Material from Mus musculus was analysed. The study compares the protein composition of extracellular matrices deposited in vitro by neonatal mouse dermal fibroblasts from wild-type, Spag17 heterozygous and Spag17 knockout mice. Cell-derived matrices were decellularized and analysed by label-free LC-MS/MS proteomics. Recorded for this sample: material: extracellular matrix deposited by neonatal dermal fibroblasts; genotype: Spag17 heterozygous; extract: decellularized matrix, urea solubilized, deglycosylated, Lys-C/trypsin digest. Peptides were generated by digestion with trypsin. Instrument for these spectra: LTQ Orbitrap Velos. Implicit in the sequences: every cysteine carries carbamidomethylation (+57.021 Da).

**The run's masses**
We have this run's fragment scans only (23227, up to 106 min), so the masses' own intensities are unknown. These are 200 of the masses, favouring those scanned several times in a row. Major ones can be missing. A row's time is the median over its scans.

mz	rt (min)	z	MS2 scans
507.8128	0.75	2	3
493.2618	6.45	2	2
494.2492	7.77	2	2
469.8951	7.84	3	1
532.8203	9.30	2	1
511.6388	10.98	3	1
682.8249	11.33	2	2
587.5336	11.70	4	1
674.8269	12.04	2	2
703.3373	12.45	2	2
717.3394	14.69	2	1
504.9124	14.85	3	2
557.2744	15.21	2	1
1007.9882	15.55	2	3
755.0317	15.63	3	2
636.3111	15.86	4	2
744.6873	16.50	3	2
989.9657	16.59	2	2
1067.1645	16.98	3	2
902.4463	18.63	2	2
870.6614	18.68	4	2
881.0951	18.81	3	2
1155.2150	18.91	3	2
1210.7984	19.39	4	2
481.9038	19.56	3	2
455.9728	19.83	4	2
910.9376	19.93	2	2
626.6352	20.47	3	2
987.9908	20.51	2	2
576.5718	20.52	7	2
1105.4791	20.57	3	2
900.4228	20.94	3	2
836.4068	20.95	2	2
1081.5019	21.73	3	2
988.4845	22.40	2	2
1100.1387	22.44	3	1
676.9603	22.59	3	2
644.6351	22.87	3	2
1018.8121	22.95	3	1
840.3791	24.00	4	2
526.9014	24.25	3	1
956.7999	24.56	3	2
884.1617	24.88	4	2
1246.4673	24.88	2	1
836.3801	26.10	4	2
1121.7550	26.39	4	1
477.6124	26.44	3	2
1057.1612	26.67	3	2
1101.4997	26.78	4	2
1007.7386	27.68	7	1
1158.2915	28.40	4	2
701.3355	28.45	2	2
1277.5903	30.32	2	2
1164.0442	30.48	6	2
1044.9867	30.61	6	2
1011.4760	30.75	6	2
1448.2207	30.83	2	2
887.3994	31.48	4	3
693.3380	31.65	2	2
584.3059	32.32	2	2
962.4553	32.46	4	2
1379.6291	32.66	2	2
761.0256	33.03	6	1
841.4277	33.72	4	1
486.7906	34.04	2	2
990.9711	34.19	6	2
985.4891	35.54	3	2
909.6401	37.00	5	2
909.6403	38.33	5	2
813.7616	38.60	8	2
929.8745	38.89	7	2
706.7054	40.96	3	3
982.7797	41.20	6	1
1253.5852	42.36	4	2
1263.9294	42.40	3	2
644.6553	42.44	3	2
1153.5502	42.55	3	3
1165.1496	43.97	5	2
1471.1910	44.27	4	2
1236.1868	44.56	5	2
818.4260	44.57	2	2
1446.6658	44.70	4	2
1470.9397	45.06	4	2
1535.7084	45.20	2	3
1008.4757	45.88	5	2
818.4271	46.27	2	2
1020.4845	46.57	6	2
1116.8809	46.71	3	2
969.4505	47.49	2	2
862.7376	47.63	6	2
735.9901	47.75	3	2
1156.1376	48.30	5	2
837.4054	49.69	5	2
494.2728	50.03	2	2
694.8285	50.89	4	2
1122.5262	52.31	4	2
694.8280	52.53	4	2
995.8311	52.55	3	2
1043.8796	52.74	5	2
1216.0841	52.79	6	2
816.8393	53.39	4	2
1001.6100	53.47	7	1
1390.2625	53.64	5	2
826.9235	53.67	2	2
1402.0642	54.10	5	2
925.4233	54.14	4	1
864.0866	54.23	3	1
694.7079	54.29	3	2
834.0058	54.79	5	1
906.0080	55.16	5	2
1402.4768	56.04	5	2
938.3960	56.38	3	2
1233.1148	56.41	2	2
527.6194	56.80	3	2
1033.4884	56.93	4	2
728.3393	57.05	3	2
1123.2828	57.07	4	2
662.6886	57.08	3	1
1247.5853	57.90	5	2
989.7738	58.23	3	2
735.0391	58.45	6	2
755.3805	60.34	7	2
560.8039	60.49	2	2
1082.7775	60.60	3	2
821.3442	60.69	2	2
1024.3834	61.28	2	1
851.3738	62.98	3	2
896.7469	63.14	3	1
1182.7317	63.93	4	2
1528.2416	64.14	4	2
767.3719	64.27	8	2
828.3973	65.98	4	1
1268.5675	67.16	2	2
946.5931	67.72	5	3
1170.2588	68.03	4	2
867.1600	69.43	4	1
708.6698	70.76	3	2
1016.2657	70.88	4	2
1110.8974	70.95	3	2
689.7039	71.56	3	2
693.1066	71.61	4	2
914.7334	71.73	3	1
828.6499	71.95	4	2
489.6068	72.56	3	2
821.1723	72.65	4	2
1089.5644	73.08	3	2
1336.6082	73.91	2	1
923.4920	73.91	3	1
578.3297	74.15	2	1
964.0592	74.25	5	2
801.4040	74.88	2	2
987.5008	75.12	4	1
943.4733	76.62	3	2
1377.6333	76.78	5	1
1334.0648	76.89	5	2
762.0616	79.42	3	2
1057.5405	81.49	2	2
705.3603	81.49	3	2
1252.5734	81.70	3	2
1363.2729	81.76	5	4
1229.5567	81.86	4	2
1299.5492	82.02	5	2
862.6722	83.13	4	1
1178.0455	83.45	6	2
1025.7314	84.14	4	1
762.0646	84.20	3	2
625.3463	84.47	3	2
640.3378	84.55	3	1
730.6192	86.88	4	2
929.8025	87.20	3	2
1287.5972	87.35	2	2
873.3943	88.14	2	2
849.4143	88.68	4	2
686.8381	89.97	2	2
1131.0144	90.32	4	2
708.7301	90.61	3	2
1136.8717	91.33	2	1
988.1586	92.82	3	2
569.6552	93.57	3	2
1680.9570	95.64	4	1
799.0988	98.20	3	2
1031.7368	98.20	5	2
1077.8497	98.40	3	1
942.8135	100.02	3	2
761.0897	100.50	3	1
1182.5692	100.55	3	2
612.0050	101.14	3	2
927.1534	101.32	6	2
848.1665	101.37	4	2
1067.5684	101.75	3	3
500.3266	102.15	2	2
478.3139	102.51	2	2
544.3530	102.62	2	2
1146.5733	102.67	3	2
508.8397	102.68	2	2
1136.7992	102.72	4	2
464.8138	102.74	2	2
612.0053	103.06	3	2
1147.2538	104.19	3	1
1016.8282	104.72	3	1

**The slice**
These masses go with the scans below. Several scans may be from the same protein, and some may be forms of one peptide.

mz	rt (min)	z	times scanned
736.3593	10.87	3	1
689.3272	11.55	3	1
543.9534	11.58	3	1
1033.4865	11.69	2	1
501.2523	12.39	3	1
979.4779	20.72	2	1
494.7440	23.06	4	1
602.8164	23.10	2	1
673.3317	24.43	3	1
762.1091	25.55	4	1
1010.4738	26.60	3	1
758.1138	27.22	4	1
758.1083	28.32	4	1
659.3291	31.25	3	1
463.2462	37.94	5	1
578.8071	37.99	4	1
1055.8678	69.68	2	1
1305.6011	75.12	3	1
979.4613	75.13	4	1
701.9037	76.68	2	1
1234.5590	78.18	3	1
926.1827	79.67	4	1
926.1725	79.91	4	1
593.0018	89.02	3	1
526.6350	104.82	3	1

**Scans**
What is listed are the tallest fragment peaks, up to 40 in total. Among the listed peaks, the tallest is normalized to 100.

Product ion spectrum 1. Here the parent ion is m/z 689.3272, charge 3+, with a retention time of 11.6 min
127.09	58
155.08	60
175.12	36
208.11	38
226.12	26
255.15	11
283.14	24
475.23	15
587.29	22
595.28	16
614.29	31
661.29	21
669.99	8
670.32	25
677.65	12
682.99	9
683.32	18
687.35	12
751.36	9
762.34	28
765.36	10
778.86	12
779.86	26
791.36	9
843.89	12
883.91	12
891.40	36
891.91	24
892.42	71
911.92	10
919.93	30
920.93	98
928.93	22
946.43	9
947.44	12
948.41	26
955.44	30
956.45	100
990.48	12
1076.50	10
Ions assigned:
y1 +R 175.12
y4 +QGD 475.23
y6 +GE 661.29
y7 +T 762.34
y9 +GE 948.41
y10 +K 1076.50
y14++ 751.36
y15++ +G 779.86
y16++ +Q 843.89
y17++ +P 892.42
y18++ +G 920.93
y18+++ 614.29
y19++ +A 956.45
y20+++ +P 670.32
b2 +GP 155.08
b3 +A 226.12
b4 +G 283.14
b11 990.48
b20++ 946.43
y17-NH3++ 883.91
y18-H2O++ 911.92
y19-H2O++ 947.44
b3-H2O 208.11
a2 127.09
a4 255.15
precursor-H2O+++ 683.32
Peptide call: GPAGPQGPRGDKGETGEQGDR
Confidence: 99%
Lower-ranked matches: nothing close
Protein: Collagen alpha-1(I) chain (Col1a1, P11087)

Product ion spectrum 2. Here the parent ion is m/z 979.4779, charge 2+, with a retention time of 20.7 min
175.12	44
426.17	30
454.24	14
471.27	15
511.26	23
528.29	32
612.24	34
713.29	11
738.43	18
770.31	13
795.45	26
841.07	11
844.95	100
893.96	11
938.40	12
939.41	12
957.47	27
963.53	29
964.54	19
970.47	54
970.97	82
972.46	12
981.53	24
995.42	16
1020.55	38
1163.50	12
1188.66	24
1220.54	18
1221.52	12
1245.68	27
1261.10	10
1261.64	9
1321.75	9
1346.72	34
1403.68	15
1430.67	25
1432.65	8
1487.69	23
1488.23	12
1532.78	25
Ions assigned:
y1 +R 175.12
y5 471.27
y6 +G 528.29
y8 +PI 738.43
y9 +G 795.45
y11 +PA 963.53
y12 +G 1020.55
y14 +PA 1188.66
y15 +G 1245.68
y16 +T 1346.72
y18 +GE 1532.78
y19++ +R 844.95
b4 426.17
b6 +GE 612.24
b7 +T 713.29
b8 +G 770.31
b10 +PA 938.40
b11 +G 995.42
b13 +PA 1163.50
b14 +G 1220.54
b16 +PI 1430.67
b17 +G 1487.69
y5-NH3 454.24
y6-NH3 511.26
y20-NH3++ 893.96
precursor-H2O++ 970.47
precursor-NH3++ 970.97
b10 isotope 939.41
Peptide call: N[-17.0265]GDRGETGPAGPAGPIGPAGAR
Confidence: 70%
Lower-ranked matches: other (confidence 30%)
Protein: Collagen alpha-1(I) chain (Col1a1, P11087), if the peptide is right

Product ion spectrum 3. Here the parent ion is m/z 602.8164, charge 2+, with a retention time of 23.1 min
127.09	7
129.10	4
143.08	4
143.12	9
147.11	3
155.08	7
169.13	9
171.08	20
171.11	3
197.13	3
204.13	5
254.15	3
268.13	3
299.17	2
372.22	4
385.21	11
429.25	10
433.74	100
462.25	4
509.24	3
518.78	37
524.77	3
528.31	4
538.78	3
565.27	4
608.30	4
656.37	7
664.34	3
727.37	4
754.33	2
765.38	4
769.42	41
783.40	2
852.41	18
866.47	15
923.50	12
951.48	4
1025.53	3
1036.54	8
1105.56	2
Ions assigned:
y1 +K 147.11
y5 565.27
y6 +V 664.34
y7 +T 765.38
y8 +S 852.41
y9 +V 951.48
y10++ +P 524.77
y11 +G 1105.56
b3 +VGP 254.15
a2 129.10
Peptide call: VGPVSTVGMTEK
Confidence: 90%
Lower-ranked matches: nothing close
Protein: Tenascin XB (Tnxb, A0A5F8MPH8)

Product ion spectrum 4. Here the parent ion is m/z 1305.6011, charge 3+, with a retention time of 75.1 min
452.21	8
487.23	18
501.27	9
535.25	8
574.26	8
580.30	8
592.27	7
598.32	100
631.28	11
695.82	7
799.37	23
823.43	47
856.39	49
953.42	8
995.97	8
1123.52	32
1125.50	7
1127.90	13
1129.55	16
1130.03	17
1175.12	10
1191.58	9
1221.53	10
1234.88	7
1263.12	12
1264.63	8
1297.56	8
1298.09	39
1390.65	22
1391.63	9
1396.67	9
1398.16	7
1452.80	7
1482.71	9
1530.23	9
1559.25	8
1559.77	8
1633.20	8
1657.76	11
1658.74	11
Ions assigned:
y4 501.27
y5 +P 598.32
y7 +PQ 823.43
y18++ 995.97
y21++ +P[+15.9949]PG 1129.55
y24++ +PP[+15.9949]G 1263.12
y27++ +P[+15.9949]PG 1396.67
y30++ +P[+15.9949]PG 1530.23
b5 487.23
b6 +S 574.26
b7 +G 631.28
b9 +PA 799.37
b10 +G 856.39
b13 +P[+15.9949]PG 1123.52
b16 +P[+15.9949]PG 1390.65
b16++ 695.82
b19 +PP[+15.9949]G 1657.76
y5-H2O 580.30
internal PPQE 452.21
internal P[+15.9949]PGP[+15.9949]PG 535.25
Peptide call: GRTGDSGPAGP[+15.9949]PGP[+15.9949]PGPP[+15.9949]GP[+15.9949]PGPPSGGYDFSFLPQPPQEK
Confidence: 10%
Lower-ranked matches: GRTGDSGPAGPP[+15.9949]GP[+15.9949]PGP[+15.9949]PGP[+15.9949]PGPPSGGYDFSFLPQPPQEK (confidence 10%); GRTGDSGPAGP[+15.9949]PGPP[+15.9949]GP[+15.9949]PGP[+15.9949]PGPPSGGYDFSFLPQPPQEK (confidence 10%); GRTGDSGPAGP[+15.9949]PGP[+15.9949]PGP[+15.9949]PGPP[+15.9949]GPPSGGYDFSFLPQPPQEK (confidence 10%); other (confidence 60%)
Same sequence; the site is what is uncertain.
Protein: Collagen alpha-1(I) chain (Col1a1, P11087), if the peptide is right

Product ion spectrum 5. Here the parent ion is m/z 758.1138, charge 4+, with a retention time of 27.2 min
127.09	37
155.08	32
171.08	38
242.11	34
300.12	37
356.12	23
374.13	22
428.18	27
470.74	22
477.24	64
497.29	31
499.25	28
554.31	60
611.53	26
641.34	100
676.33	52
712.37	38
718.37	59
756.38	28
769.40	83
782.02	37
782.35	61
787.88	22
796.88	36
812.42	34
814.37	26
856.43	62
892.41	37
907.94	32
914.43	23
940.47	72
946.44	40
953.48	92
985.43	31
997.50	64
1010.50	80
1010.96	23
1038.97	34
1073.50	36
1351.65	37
Ions assigned:
y5 497.29
y6 +G 554.31
y7 +S 641.34
y8 +A 712.37
y9 +G 769.40
y10 +S 856.43
y11 +P 953.48
y11++ 477.24
y12 +G 1010.50
b8 812.42
b9 +Q 940.47
b9++ 470.74
b10 +G 997.50
b10++ 499.25
b14 1351.65
b14++ 676.33
b17++ +PGS 796.88
b20++ +P[+15.9949]GE 946.44
b22++ +QG 1038.97
y18-H2O++ 782.35
b17-H2O++ 787.88
internal GP-CO 127.09
internal GP 155.08
internal P[+15.9949]G 171.08
internal GSP 242.11
internal P[+15.9949]GE 300.12
internal P[+15.9949]GEQ 428.18
Peptide call: GHRGFSGLQGPP[+15.9949]GSPGSP[+15.9949]GEQGPSGASGPAGPR
Confidence: 35%
Lower-ranked matches: other (confidence 65%)
Protein: Collagen alpha-1(I) chain (Col1a1, P11087), if the peptide is right

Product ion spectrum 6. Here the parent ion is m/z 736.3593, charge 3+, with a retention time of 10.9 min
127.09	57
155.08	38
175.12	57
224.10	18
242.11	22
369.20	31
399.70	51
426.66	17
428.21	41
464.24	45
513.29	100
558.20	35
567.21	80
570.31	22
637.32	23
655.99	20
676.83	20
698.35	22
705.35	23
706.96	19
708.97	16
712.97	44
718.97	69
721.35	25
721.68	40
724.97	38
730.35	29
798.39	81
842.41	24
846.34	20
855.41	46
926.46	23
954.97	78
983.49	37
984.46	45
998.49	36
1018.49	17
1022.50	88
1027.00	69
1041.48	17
Ions assigned:
y1 +R 175.12
y12++ 676.83
y18++ 998.49
b8 855.41
b8++ 428.21
b9 +E 984.46
b10 +G 1041.48
y5-NH3 698.35
precursor-H2O+++ 730.35
Peptide call: NPPSTKETEGPPGAEKPWER
Confidence: 90%
Lower-ranked matches: nothing close
Protein: Uncharacterized protein C4orf54 homolog (E0CYV9)

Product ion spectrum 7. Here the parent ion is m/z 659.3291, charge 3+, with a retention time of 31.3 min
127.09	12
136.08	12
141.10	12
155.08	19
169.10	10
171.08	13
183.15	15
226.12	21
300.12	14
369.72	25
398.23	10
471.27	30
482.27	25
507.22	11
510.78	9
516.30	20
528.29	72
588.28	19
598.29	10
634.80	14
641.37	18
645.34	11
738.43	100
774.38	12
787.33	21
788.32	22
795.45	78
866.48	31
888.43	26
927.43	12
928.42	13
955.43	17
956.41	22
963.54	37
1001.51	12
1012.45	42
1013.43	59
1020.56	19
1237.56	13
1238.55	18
Ions assigned:
y5 471.27
y6 +G 528.29
y7 +I 641.37
y8 +P 738.43
y8++ 369.72
y9 +G 795.45
y9++ 398.23
y10 +A 866.48
y11 +P 963.54
y11++ 482.27
y12 +G 1020.56
y12++ 510.78
b8 788.32
b10 +PA 956.41
b11 +G 1013.43
b11++ 507.22
b14 +PAG 1238.55
a10 928.42
internal GP-CO 127.09
internal PA-CO 141.10
internal GP 155.08
internal PA 169.10
internal GPA 226.12
Peptide call: N[+0.9840]GDRGETGPAGPAGPIGPAGAR
Confidence: 20%
Lower-ranked matches: NGDRGETGPAGPAGPIGPAGAR at M+1 (confidence 15%); other (confidence 65%)
Protein: Collagen alpha-1(I) chain (Col1a1, P11087), if the peptide is right

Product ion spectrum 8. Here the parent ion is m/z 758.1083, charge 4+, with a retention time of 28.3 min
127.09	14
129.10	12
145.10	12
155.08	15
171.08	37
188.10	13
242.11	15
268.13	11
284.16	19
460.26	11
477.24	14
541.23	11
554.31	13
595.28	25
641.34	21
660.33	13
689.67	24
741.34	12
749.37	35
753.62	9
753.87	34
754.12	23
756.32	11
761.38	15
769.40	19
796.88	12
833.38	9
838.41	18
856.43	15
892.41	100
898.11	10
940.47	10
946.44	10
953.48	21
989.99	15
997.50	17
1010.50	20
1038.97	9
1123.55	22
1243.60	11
Ions assigned:
y6 554.31
y7 +S 641.34
y9 +GA 769.40
y10 +S 856.43
y11 +P 953.48
y11++ 477.24
y12 +G 1010.50
b9 940.47
b10 +G 997.50
b17++ 796.88
b20++ +P[+15.9949]GE 946.44
b22++ +QG 1038.97
y10-H2O 838.41
internal PGS 242.11
Peptide call: GHRGFSGLQGPPGSP[+15.9949]GSP[+15.9949]GEQGPSGASGPAGPR
Confidence: 20%
Lower-ranked matches: GHRGFSGLQGPP[+15.9949]GSPGSP[+15.9949]GEQGPSGASGPAGPR (confidence 20%); other (confidence 60%)
Same sequence; the site is what is uncertain.
Protein: Collagen alpha-1(I) chain (Col1a1, P11087), if the peptide is right

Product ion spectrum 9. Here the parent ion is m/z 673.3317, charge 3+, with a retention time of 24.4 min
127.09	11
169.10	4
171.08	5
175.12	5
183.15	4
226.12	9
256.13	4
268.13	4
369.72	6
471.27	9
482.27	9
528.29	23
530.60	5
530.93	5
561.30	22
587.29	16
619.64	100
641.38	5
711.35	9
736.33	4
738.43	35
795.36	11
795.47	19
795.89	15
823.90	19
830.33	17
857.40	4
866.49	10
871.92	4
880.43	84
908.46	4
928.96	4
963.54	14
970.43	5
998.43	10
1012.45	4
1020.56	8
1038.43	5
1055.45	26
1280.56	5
Ions assigned: none
Peptide call: none found

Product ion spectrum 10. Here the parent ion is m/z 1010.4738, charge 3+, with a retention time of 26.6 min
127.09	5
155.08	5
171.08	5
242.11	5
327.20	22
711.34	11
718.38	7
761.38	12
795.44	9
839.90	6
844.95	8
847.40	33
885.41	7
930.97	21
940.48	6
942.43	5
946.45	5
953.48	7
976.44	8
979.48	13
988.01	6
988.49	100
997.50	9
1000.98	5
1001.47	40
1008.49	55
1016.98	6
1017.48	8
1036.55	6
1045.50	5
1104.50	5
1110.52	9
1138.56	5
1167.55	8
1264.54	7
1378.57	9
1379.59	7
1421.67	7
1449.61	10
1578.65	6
Ions assigned:
y11 953.48
y13 +QG 1138.56
y16 +PGE 1421.67
y16++ 711.34
y19++ +P[+15.9949]GS 839.90
y23++ 1016.98
b9 940.48
b10 +G 997.50
b20++ 946.45
b10-H2O 979.48
b21-H2O++ 1001.47
internal GSP 242.11
y23++ isotope 1017.48
Peptide call: GHRGFSGLQGPP[+15.9949]GSP[+15.9949]GSPGEQGPSGASGPAGPR
Confidence: 35%
Lower-ranked matches: other (confidence 65%)
Protein: Collagen alpha-1(I) chain (Col1a1, P11087), if the peptide is right

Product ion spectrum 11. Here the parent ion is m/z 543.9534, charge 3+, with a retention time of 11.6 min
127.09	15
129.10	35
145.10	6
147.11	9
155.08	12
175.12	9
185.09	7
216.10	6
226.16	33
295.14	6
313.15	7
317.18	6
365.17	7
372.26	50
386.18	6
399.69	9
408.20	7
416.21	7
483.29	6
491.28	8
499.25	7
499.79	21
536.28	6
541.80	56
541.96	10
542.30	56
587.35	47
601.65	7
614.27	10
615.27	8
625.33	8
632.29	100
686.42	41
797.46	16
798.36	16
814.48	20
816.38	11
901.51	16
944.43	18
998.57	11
Ions assigned:
y1 +K 147.11
y3 +PK 372.26
y5 +SQ 587.35
y6 +V 686.42
y7 +Q 814.48
y8 +S 901.51
y9 +P 998.57
y9++ 499.79
b4 416.21
b6 +TD 632.29
b7++ +P 365.17
b8 +S 816.38
b9 +Q 944.43
y1-H2O 129.10
y4-NH3 483.29
y7-NH3 797.46
y9-NH3++ 491.28
b5-H2O 499.25
b6-H2O 614.27
b6-NH3 615.27
b8-H2O 798.36
b8-H2O++ 399.69
internal PS 185.09
internal SQ 216.10
internal PK 226.16
internal PSQ-H2O 295.14
internal PSQ 313.15
Peptide call: KATDTDPSQVSQPKK
Confidence: 99%
Lower-ranked matches: nothing close
Protein: EMILIN-2 (Emilin2, Q8K482)

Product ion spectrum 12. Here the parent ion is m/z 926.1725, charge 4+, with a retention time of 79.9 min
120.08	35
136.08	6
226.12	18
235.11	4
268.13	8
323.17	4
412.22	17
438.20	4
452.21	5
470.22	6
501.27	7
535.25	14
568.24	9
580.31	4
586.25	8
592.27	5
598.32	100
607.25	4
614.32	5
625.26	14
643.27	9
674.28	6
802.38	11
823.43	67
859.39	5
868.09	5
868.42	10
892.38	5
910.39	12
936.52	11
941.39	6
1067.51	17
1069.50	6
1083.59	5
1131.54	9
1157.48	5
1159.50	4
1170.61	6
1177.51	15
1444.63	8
Ions assigned:
y4 501.27
y5 +P 598.32
y7 +PQ 823.43
y7++ 412.22
y8 +L 936.52
y9 +F 1083.59
y10 +S 1170.61
b7 586.25
b8 +G 643.27
b11 +PP[+15.9949]G 910.39
b14 +PP[+15.9949]G 1177.51
b17 +PP[+15.9949]G 1444.63
y5-H2O 580.31
b7-H2O 568.24
b8-H2O 625.26
b11-H2O 892.38
b14-H2O 1159.50
internal PQ 226.12
internal FS 235.11
internal GPP[+15.9949] 268.13
internal PQP 323.17
internal P[+15.9949]GPP[+15.9949]G 438.20
internal PPQE 452.21
internal PP[+15.9949]GPP[+15.9949]G 535.25
imm. F 120.08
imm. Y 136.08
Peptide call: TGDSGPAGPP[+15.9949]GPP[+15.9949]GPP[+15.9949]GPP[+15.9949]GPPSGGYDFSFLPQPPQEK
Confidence: 30%
Lower-ranked matches: other (confidence 70%)
Protein: Collagen alpha-1(I) chain (Col1a1, P11087), if the peptide is right

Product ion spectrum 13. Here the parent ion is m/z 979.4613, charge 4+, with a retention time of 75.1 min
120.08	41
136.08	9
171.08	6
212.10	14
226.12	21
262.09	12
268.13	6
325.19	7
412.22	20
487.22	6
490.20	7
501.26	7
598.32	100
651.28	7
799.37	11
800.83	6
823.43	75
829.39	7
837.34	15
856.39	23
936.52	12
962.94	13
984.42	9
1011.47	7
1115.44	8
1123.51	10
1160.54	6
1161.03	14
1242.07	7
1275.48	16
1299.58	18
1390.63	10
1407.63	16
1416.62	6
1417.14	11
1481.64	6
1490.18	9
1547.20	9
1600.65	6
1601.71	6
Ions assigned:
y4 501.26
y5 +P 598.32
y7 +PQ 823.43
y7++ 412.22
y8 +L 936.52
b5 487.22
b9 799.37
b10 +G 856.39
b13 +PP[+15.9949]G 1123.51
b16 +PP[+15.9949]G 1390.63
b19++ +P[+15.9949]PG 829.39
b22++ +PP[+15.9949]G 962.94
b23++ +P 1011.47
b27++ 1160.54
b28++ +Y 1242.07
b29++ +D 1299.58
b31++ +FS 1416.62
b32++ +F 1490.18
b31-H2O++ 1407.63
b32-NH3++ 1481.64
internal P[+15.9949]G 171.08
internal PQ 226.12
internal GPP[+15.9949] 268.13
imm. F 120.08
imm. Y 136.08
b27++ isotope 1161.03
Peptide call: GRTGDSGPAGPP[+15.9949]GPP[+15.9949]GP[+15.9949]PGPP[+15.9949]GPPSGGYDFSFLPQPPQEK
Confidence: 15%
Lower-ranked matches: GRTGDSGPAGPP[+15.9949]GP[+15.9949]PGPP[+15.9949]GPP[+15.9949]GPPSGGYDFSFLPQPPQEK (confidence 15%); other (confidence 70%)
Same sequence; the site is what is uncertain.
Protein: Collagen alpha-1(I) chain (Col1a1, P11087), if the peptide is right

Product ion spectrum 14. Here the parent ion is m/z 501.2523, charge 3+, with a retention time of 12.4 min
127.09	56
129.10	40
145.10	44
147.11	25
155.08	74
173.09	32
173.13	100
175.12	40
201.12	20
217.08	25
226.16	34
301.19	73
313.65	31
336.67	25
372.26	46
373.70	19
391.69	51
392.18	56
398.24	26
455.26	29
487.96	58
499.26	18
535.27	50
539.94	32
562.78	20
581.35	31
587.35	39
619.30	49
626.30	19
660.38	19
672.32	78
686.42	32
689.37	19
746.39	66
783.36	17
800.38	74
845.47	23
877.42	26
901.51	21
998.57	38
Compared with scan 11, the neutral mass is about 128.10 Da lighter. The peaks in common include that scan's y1, y3, y5, y6, y8 and y9.
Ions assigned:
y1 +K 147.11
y3 +PK 372.26
y5 +SQ 587.35
y6 +V 686.42
y8 +SQ 901.51
y9 +P 998.57
b2 +AT 173.09
y1-H2O 129.10
b2-H2O 155.08
a2 145.10
Peptide call: ATDTDPSQVSQPKK
Confidence: 99%
Lower-ranked matches: nothing close
Protein: EMILIN-2 (Emilin2, Q8K482)

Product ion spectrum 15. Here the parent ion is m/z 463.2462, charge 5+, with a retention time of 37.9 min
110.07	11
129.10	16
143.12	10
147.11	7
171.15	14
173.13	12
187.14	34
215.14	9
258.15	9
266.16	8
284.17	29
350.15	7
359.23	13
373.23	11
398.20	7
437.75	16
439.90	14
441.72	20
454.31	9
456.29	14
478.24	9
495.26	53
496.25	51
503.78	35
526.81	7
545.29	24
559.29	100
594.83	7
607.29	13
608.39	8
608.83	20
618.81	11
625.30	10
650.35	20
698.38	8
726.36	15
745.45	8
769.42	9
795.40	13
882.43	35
Ions assigned:
y1 +K 147.11
y2 +H 284.17
y4 +PD 496.25
y5 +E 625.30
y7 +GL 795.40
y7++ 398.20
y8 +S 882.43
y8++ 441.72
b4 454.31
b6 +PG 608.39
b7 +H 745.45
b7++ 373.23
b8++ +E 437.75
b9++ +D 495.26
b10++ +Q 559.29
b11++ +V 608.83
b12+++ +T 439.90
y1-H2O 129.10
y2-H2O 266.16
y4-H2O 478.24
y5-H2O 607.29
b12-H2O++ 650.35
a2 171.15
internal TI-CO 187.14
internal TI 215.14
internal ISG 258.15
internal PDH 350.15
imm. H 110.07
Peptide call: VVRVPGHEDQVTISGLEPDHK
Confidence: 99%
Lower-ranked matches: nothing close
Protein: Tenascin XB (Tnxb, A0A5F8MPH8)

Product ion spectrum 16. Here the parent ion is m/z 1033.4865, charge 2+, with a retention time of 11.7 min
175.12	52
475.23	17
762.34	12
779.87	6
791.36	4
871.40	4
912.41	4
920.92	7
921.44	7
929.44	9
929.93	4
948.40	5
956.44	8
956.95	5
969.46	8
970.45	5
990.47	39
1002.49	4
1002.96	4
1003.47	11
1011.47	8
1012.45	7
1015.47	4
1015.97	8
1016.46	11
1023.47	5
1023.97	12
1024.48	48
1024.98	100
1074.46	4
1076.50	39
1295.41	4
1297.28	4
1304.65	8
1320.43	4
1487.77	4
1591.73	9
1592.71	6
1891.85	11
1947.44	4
Same neutral mass as scan 1, at another charge and at about the same time. Shared peaks include that scan's y1, y4, y7, y9, y10, y15++, y18++ and y19++.
Ions assigned:
y1 +R 175.12
y4 +QGD 475.23
y7 +TGE 762.34
y9 +GE 948.40
y10 +K 1076.50
y15++ 779.87
y18++ +GPQ 920.92
y19++ +A 956.44
b11 990.47
b14 +KGE 1304.65
b17 +TGE 1591.73
b20 +QGD 1891.85
y18-NH3++ 912.41
precursor-H2O++ 1024.48
precursor-NH3++ 1024.98
Peptide call: GPAGPQGPRGDKGETGEQGDR
Confidence: 90%
Lower-ranked matches: nothing close
Protein: Collagen alpha-1(I) chain (Col1a1, P11087)

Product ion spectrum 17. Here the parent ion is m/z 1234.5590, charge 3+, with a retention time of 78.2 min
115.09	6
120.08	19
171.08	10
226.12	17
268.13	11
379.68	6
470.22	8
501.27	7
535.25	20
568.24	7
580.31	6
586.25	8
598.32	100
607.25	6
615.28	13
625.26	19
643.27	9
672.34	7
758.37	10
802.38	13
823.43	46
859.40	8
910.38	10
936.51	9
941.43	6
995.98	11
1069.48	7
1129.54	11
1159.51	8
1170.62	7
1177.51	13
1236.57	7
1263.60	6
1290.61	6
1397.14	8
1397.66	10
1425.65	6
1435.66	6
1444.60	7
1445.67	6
Ions assigned:
y4 501.27
y5 +P 598.32
y7 +PQ 823.43
y8 +L 936.51
y10 +SF 1170.62
y18++ 995.98
y21++ +P[+15.9949]PG 1129.54
b7 586.25
b8 +G 643.27
b11 +PP[+15.9949]G 910.38
b14 +PP[+15.9949]G 1177.51
y5-H2O 580.31
b7-H2O 568.24
b8-H2O 625.26
internal P[+15.9949]G 171.08
internal PQ 226.12
internal GPP[+15.9949] 268.13
internal PP[+15.9949]GPP[+15.9949]G 535.25
imm. F 120.08
Peptide call: TGDSGPAGPP[+15.9949]GPP[+15.9949]GP[+15.9949]PGP[+15.9949]PGPPSGGYDFSFLPQPPQEK
Confidence: 10%
Lower-ranked matches: TGDSGPAGP[+15.9949]PGPP[+15.9949]GPP[+15.9949]GP[+15.9949]PGPPSGGYDFSFLPQPPQEK (confidence 10%); TGDSGPAGP[+15.9949]PGPP[+15.9949]GP[+15.9949]PGPP[+15.9949]GPPSGGYDFSFLPQPPQEK (confidence 10%); other (confidence 70%)
Same sequence; the site is what is uncertain.
Protein: Collagen alpha-1(I) chain (Col1a1, P11087), if the peptide is right

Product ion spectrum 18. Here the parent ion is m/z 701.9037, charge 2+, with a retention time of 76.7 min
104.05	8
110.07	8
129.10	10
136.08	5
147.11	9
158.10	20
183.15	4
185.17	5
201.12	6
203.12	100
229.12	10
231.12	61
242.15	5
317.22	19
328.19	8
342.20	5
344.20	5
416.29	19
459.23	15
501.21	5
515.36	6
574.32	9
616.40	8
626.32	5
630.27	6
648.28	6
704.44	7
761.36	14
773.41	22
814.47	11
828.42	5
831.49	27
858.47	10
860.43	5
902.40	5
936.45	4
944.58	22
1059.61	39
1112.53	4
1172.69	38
Ions assigned:
y1 +K 147.11
y3 +GL 317.22
y4 +V 416.29
y5 +V 515.36
y6 +T 616.40
y8 +QS 831.49
y9 +L 944.58
y10 +D 1059.61
y11 +L 1172.69
b2 +MV 231.12
b3 +L 344.20
b4 +D 459.23
y1-H2O 129.10
y8-NH3 814.47
a2 203.12
internal TV 201.12
internal LD 229.12
internal LQ 242.15
internal VLD 328.19
internal LDL 342.20
imm. M 104.05
Peptide call: MVLDLQSTVVGLK
Confidence: 99%
Lower-ranked matches: nothing close
Protein: EMILIN-2 (Emilin2, Q8K482)

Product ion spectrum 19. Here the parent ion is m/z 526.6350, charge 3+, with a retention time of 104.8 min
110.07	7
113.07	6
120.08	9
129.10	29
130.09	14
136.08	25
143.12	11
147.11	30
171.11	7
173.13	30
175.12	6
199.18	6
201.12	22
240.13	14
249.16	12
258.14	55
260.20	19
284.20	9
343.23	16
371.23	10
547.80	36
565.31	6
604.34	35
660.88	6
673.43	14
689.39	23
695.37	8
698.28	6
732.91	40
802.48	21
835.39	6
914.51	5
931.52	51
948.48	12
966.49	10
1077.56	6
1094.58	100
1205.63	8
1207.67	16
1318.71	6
Ions assigned:
y1 +K 147.11
y2 +L 260.20
y6 673.43
y7 +E 802.48
y8 +E 931.52
y9 +Y 1094.58
y9++ 547.80
y10 +I 1207.67
y10++ 604.34
y11++ +L 660.88
y12++ +G 689.39
y13++ +S 732.91
b2 +IS 201.12
b3 +G 258.14
b4 +L 371.23
b12 1318.71
y1-H2O 129.10
y1-NH3 130.09
y9-NH3 1077.56
b3-H2O 240.13
a2 173.13
a4 343.23
internal GL-CO 143.12
internal GL 171.11
internal GLI 284.20
imm. Y 136.08
Peptide call: ISGLIYEETRGVLK
Confidence: 99%
Lower-ranked matches: nothing close
Protein: Histone H4 (H4c1, P62806)

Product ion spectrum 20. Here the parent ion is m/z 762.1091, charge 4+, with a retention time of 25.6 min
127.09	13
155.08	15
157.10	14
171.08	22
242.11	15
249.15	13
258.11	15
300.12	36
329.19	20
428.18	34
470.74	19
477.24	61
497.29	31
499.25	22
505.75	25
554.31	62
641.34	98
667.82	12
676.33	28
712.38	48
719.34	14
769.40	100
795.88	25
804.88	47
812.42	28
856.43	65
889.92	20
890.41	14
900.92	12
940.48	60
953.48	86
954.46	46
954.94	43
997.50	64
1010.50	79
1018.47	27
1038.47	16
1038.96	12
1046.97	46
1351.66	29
Ions assigned:
y3 +GPR 329.19
y5 +PA 497.29
y5++ 249.15
y6 +G 554.31
y7 +S 641.34
y8 +A 712.38
y9 +G 769.40
y10 +S 856.43
y11 +P 953.48
y11++ 477.24
y12 +G 1010.50
y12++ 505.75
y16++ 719.34
b8 812.42
b9 +Q 940.48
b9++ 470.74
b10 +G 997.50
b10++ 499.25
b14 1351.66
b14++ 676.33
b17++ +P[+15.9949]GS 804.88
b19++ +P[+15.9949]G 889.92
b21++ +EQ 1018.47
b22++ +G 1046.97
b14-NH3++ 667.82
b17-H2O++ 795.88
internal GP-CO 127.09
internal GP 155.08
internal P[+15.9949]G 171.08
internal GPS 242.11
internal EQ 258.11
internal P[+15.9949]GE 300.12
internal P[+15.9949]GEQ 428.18
Peptide call: GHRGFSGLQGPP[+15.9949]GSP[+15.9949]GSP[+15.9949]GEQGPSGASGPAGPR
Confidence: 35%
Lower-ranked matches: other (confidence 65%)
Protein: Collagen alpha-1(I) chain (Col1a1, P11087), if the peptide is right

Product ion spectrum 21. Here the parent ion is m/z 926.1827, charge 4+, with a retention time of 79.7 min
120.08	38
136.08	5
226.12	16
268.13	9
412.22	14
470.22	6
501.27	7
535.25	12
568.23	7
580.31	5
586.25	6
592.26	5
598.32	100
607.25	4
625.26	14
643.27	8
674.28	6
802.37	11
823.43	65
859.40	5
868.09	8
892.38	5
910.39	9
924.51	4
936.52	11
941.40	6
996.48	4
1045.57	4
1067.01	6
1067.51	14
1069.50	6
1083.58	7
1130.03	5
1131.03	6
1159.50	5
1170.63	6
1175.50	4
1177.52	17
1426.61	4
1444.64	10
Ions assigned:
y4 501.27
y5 +P 598.32
y7 +PQ 823.43
y7++ 412.22
y8 +L 936.52
y9 +F 1083.58
y10 +S 1170.63
b7 586.25
b8 +G 643.27
b11 +PP[+15.9949]G 910.39
b14 +P[+15.9949]PG 1177.52
b17 +PP[+15.9949]G 1444.64
y5-H2O 580.31
b7-H2O 568.23
b8-H2O 625.26
b11-H2O 892.38
b14-H2O 1159.50
b17-H2O 1426.61
internal PQ 226.12
internal GPP[+15.9949] 268.13
internal PP[+15.9949]GP[+15.9949]PG 535.25
imm. F 120.08
imm. Y 136.08
Peptide call: TGDSGPAGPP[+15.9949]GP[+15.9949]PGPP[+15.9949]GP[+15.9949]PGPPSGGYDFSFLPQPPQEK
Confidence: 10%
Lower-ranked matches: TGDSGPAGPP[+15.9949]GP[+15.9949]PGP[+15.9949]PGPP[+15.9949]GPPSGGYDFSFLPQPPQEK (confidence 10%); TGDSGPAGPP[+15.9949]GPP[+15.9949]GP[+15.9949]PGP[+15.9949]PGPPSGGYDFSFLPQPPQEK (confidence 10%); other (confidence 70%)
Same sequence; the site is what is uncertain.
Protein: Collagen alpha-1(I) chain (Col1a1, P11087), if the peptide is right

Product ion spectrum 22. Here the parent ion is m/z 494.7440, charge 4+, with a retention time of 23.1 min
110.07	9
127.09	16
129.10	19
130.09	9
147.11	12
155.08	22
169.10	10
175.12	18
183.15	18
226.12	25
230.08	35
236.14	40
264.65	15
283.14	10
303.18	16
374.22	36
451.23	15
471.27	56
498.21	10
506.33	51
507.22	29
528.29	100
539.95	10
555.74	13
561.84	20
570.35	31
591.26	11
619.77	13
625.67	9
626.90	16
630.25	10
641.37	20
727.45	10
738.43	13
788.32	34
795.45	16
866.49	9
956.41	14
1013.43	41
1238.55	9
Ions assigned:
y1 +R 175.12
y3 +GA 303.18
y4 +A 374.22
y5 +P 471.27
y5++ 236.14
y6 +G 528.29
y6++ 264.65
y7 +I 641.37
y8 +P 738.43
y9 +G 795.45
y10 +A 866.49
b6 630.25
b8 +TG 788.32
b10 +PA 956.41
b11 +G 1013.43
b11++ 507.22
b12++ +P 555.74
b13++ +A 591.26
b14 +G 1238.55
b14++ 619.77
b11-H2O++ 498.21
internal GP-CO 127.09
internal GP 155.08
internal PA 169.10
internal GPA 226.12
internal GPAG 283.14
internal PAGPAG 451.23
Peptide call: N[+0.9840]GDRGETGPAGPAGPIGPAGAR
Confidence: 90%
Lower-ranked matches: nothing close
Protein: Collagen alpha-1(I) chain (Col1a1, P11087)

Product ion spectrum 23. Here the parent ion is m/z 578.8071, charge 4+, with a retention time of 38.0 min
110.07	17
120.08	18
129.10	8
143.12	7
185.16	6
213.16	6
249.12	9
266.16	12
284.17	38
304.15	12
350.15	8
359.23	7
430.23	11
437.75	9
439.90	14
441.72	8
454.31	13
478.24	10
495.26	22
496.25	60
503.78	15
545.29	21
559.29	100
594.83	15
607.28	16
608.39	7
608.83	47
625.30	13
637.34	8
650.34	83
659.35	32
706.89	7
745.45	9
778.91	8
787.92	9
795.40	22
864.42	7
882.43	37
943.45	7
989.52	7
Same neutral mass as scan 15, at another charge and at about the same time. Recurring here: scan 15's b11++, b12+++, y2, y4, y5, y7, y8 and y8++.
Ions assigned:
y2 +HK 284.17
y4 +PD 496.25
y5 +E 625.30
y7 +GL 795.40
y8 +S 882.43
y8++ 441.72
b4 454.31
b6 +PG 608.39
b7 +H 745.45
b8++ +E 437.75
b9 +D 989.52
b9++ 495.26
b10++ +Q 559.29
b11++ +V 608.83
b12++ +T 659.35
b12+++ 439.90
b15++ +ISG 787.92
y1-H2O 129.10
y2-H2O 266.16
y4-H2O 478.24
y5-H2O 607.28
y5-H2O++ 304.15
y8-H2O 864.42
b12-H2O++ 650.34
b13-H2O++ 706.89
b15-H2O++ 778.91
internal PDH 350.15
imm. H 110.07
Peptide call: VVRVPGHEDQVTISGLEPDHK
Confidence: 99%
Lower-ranked matches: nothing close
Protein: Tenascin XB (Tnxb, A0A5F8MPH8)

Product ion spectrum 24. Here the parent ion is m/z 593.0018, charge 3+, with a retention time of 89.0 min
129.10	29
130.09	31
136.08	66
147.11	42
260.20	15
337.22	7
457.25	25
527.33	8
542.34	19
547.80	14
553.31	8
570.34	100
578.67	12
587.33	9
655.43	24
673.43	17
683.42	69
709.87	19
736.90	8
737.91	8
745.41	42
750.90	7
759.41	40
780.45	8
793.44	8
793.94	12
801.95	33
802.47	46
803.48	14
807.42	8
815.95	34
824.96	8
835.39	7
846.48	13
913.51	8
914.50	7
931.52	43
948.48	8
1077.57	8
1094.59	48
Compared with scan 19, this peptide measures about 199.10 Da heavier. The peaks in common include that scan's y1, y2, y6, y8, y9 and y9++. Shifted by that mass: that scan's b3 to 457.25 (b4 here), b4 to 570.34 (b5 here).
Ions assigned:
y1 +K 147.11
y2 +L 260.20
y6 673.43
y6++ 337.22
y8 +EE 931.52
y9 +Y 1094.59
y9++ 547.80
b4 457.25
b5 +L 570.34
b6 +I 683.42
b7 +Y 846.48
b12++ 709.87
b13++ +V 759.41
b14++ +L 815.95
y1-H2O 129.10
y1-NH3 130.09
y6-H2O 655.43
y8-H2O 913.51
y8-NH3 914.50
y14-H2O++ 780.45
b5-NH3 553.31
b13-NH3++ 750.90
a5 542.34
precursor-NH3+++ 587.33
imm. Y 136.08
Peptide call: [+43.0058]-RISGLIYEETRGVLK
Confidence: 80%
Lower-ranked matches: other (confidence 20%)
Protein: Histone H4 (H4c1, P62806), if the peptide is right

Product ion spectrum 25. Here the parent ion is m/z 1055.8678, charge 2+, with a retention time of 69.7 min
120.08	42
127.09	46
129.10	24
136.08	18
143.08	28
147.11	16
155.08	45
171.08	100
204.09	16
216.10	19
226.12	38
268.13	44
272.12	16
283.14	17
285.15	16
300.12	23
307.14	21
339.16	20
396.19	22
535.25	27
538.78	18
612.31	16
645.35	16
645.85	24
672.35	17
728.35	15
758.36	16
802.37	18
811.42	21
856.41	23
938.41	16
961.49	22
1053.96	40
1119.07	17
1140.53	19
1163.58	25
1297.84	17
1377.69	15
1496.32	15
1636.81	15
Ions assigned: none
Peptide call: unidentified

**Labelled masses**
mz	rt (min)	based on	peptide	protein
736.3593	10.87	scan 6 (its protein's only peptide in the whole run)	NPPSTKETEGPPGAEKPWER	Uncharacterized protein C4orf54 homolog (E0CYV9) (rests on one peptide)
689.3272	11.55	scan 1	GPAGPQGPRGDKGETGEQGDR	Col1a1
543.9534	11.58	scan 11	KATDTDPSQVSQPKK	Emilin2
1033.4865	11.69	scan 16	GPAGPQGPRGDKGETGEQGDR	Col1a1
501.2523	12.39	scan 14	ATDTDPSQVSQPKK	Emilin2
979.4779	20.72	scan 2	N[-17.0265]GDRGETGPAGPAGPIGPAGAR (uncertain)	Col1a1, if the peptide is right
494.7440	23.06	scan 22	N[+0.9840]GDRGETGPAGPAGPIGPAGAR	Col1a1
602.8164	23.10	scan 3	VGPVSTVGMTEK	Tnxb
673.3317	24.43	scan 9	no label	-
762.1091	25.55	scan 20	GHRGFSGLQGPP[+15.9949]GSP[+15.9949]GSP[+15.9949]GEQGPSGASGPAGPR (only a guess)	Col1a1, if the peptide is right
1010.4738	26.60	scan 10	GHRGFSGLQGPP[+15.9949]GSP[+15.9949]GSPGEQGPSGASGPAGPR (only a guess)	Col1a1, if the peptide is right
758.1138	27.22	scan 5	GHRGFSGLQGPP[+15.9949]GSPGSP[+15.9949]GEQGPSGASGPAGPR (only a guess)	Col1a1, if the peptide is right
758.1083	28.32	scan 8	GHRGFSGLQGPPGSP[+15.9949]GSP[+15.9949]GEQGPSGASGPAGPR (only a guess)	Col1a1, if the peptide is right
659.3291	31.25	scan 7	N[+0.9840]GDRGETGPAGPAGPIGPAGAR (only a guess)	Col1a1, if the peptide is right
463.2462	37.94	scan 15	VVRVPGHEDQVTISGLEPDHK	Tnxb
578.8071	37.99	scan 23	VVRVPGHEDQVTISGLEPDHK	Tnxb
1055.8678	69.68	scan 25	no label	-
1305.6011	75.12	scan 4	GRTGDSGPAGP[+15.9949]PGP[+15.9949]PGPP[+15.9949]GP[+15.9949]PGPPSGGYDFSFLPQPPQEK (only a guess)	Col1a1, if the peptide is right
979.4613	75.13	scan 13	GRTGDSGPAGPP[+15.9949]GPP[+15.9949]GP[+15.9949]PGPP[+15.9949]GPPSGGYDFSFLPQPPQEK (only a guess)	Col1a1, if the peptide is right
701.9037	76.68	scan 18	MVLDLQSTVVGLK	Emilin2
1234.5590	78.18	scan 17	TGDSGPAGPP[+15.9949]GPP[+15.9949]GP[+15.9949]PGP[+15.9949]PGPPSGGYDFSFLPQPPQEK (only a guess)	Col1a1, if the peptide is right
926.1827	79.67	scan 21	TGDSGPAGPP[+15.9949]GP[+15.9949]PGPP[+15.9949]GP[+15.9949]PGPPSGGYDFSFLPQPPQEK (only a guess)	Col1a1, if the peptide is right
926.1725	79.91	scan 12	TGDSGPAGPP[+15.9949]GPP[+15.9949]GPP[+15.9949]GPP[+15.9949]GPPSGGYDFSFLPQPPQEK (only a guess)	Col1a1, if the peptide is right
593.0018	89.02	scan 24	[+43.0058]-RISGLIYEETRGVLK (uncertain)	H4c1, if the peptide is right
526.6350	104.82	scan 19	ISGLIYEETRGVLK	H4c1

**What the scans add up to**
- Scans 1, 16 and 22: 2 peptides of Collagen alpha-1(I) chain (Col1a1, P11087). These scans cover residues 1052-1094 of its 1453 residues. Scans 2, 4, 5, 7, 8, 10, 12, 13, 17, 20 and 21 may belong here too.
- Scans 3, 15 and 23: 2 peptides of Tenascin XB (Tnxb, A0A5F8MPH8). These scans cover residues 1638-1658 and 3144-3155 of its 4356 residues.
- Scans 11, 14 and 18: 3 peptides of EMILIN-2 (Emilin2, Q8K482). These scans cover residues 145-159 and 200-212 of its 1074 residues.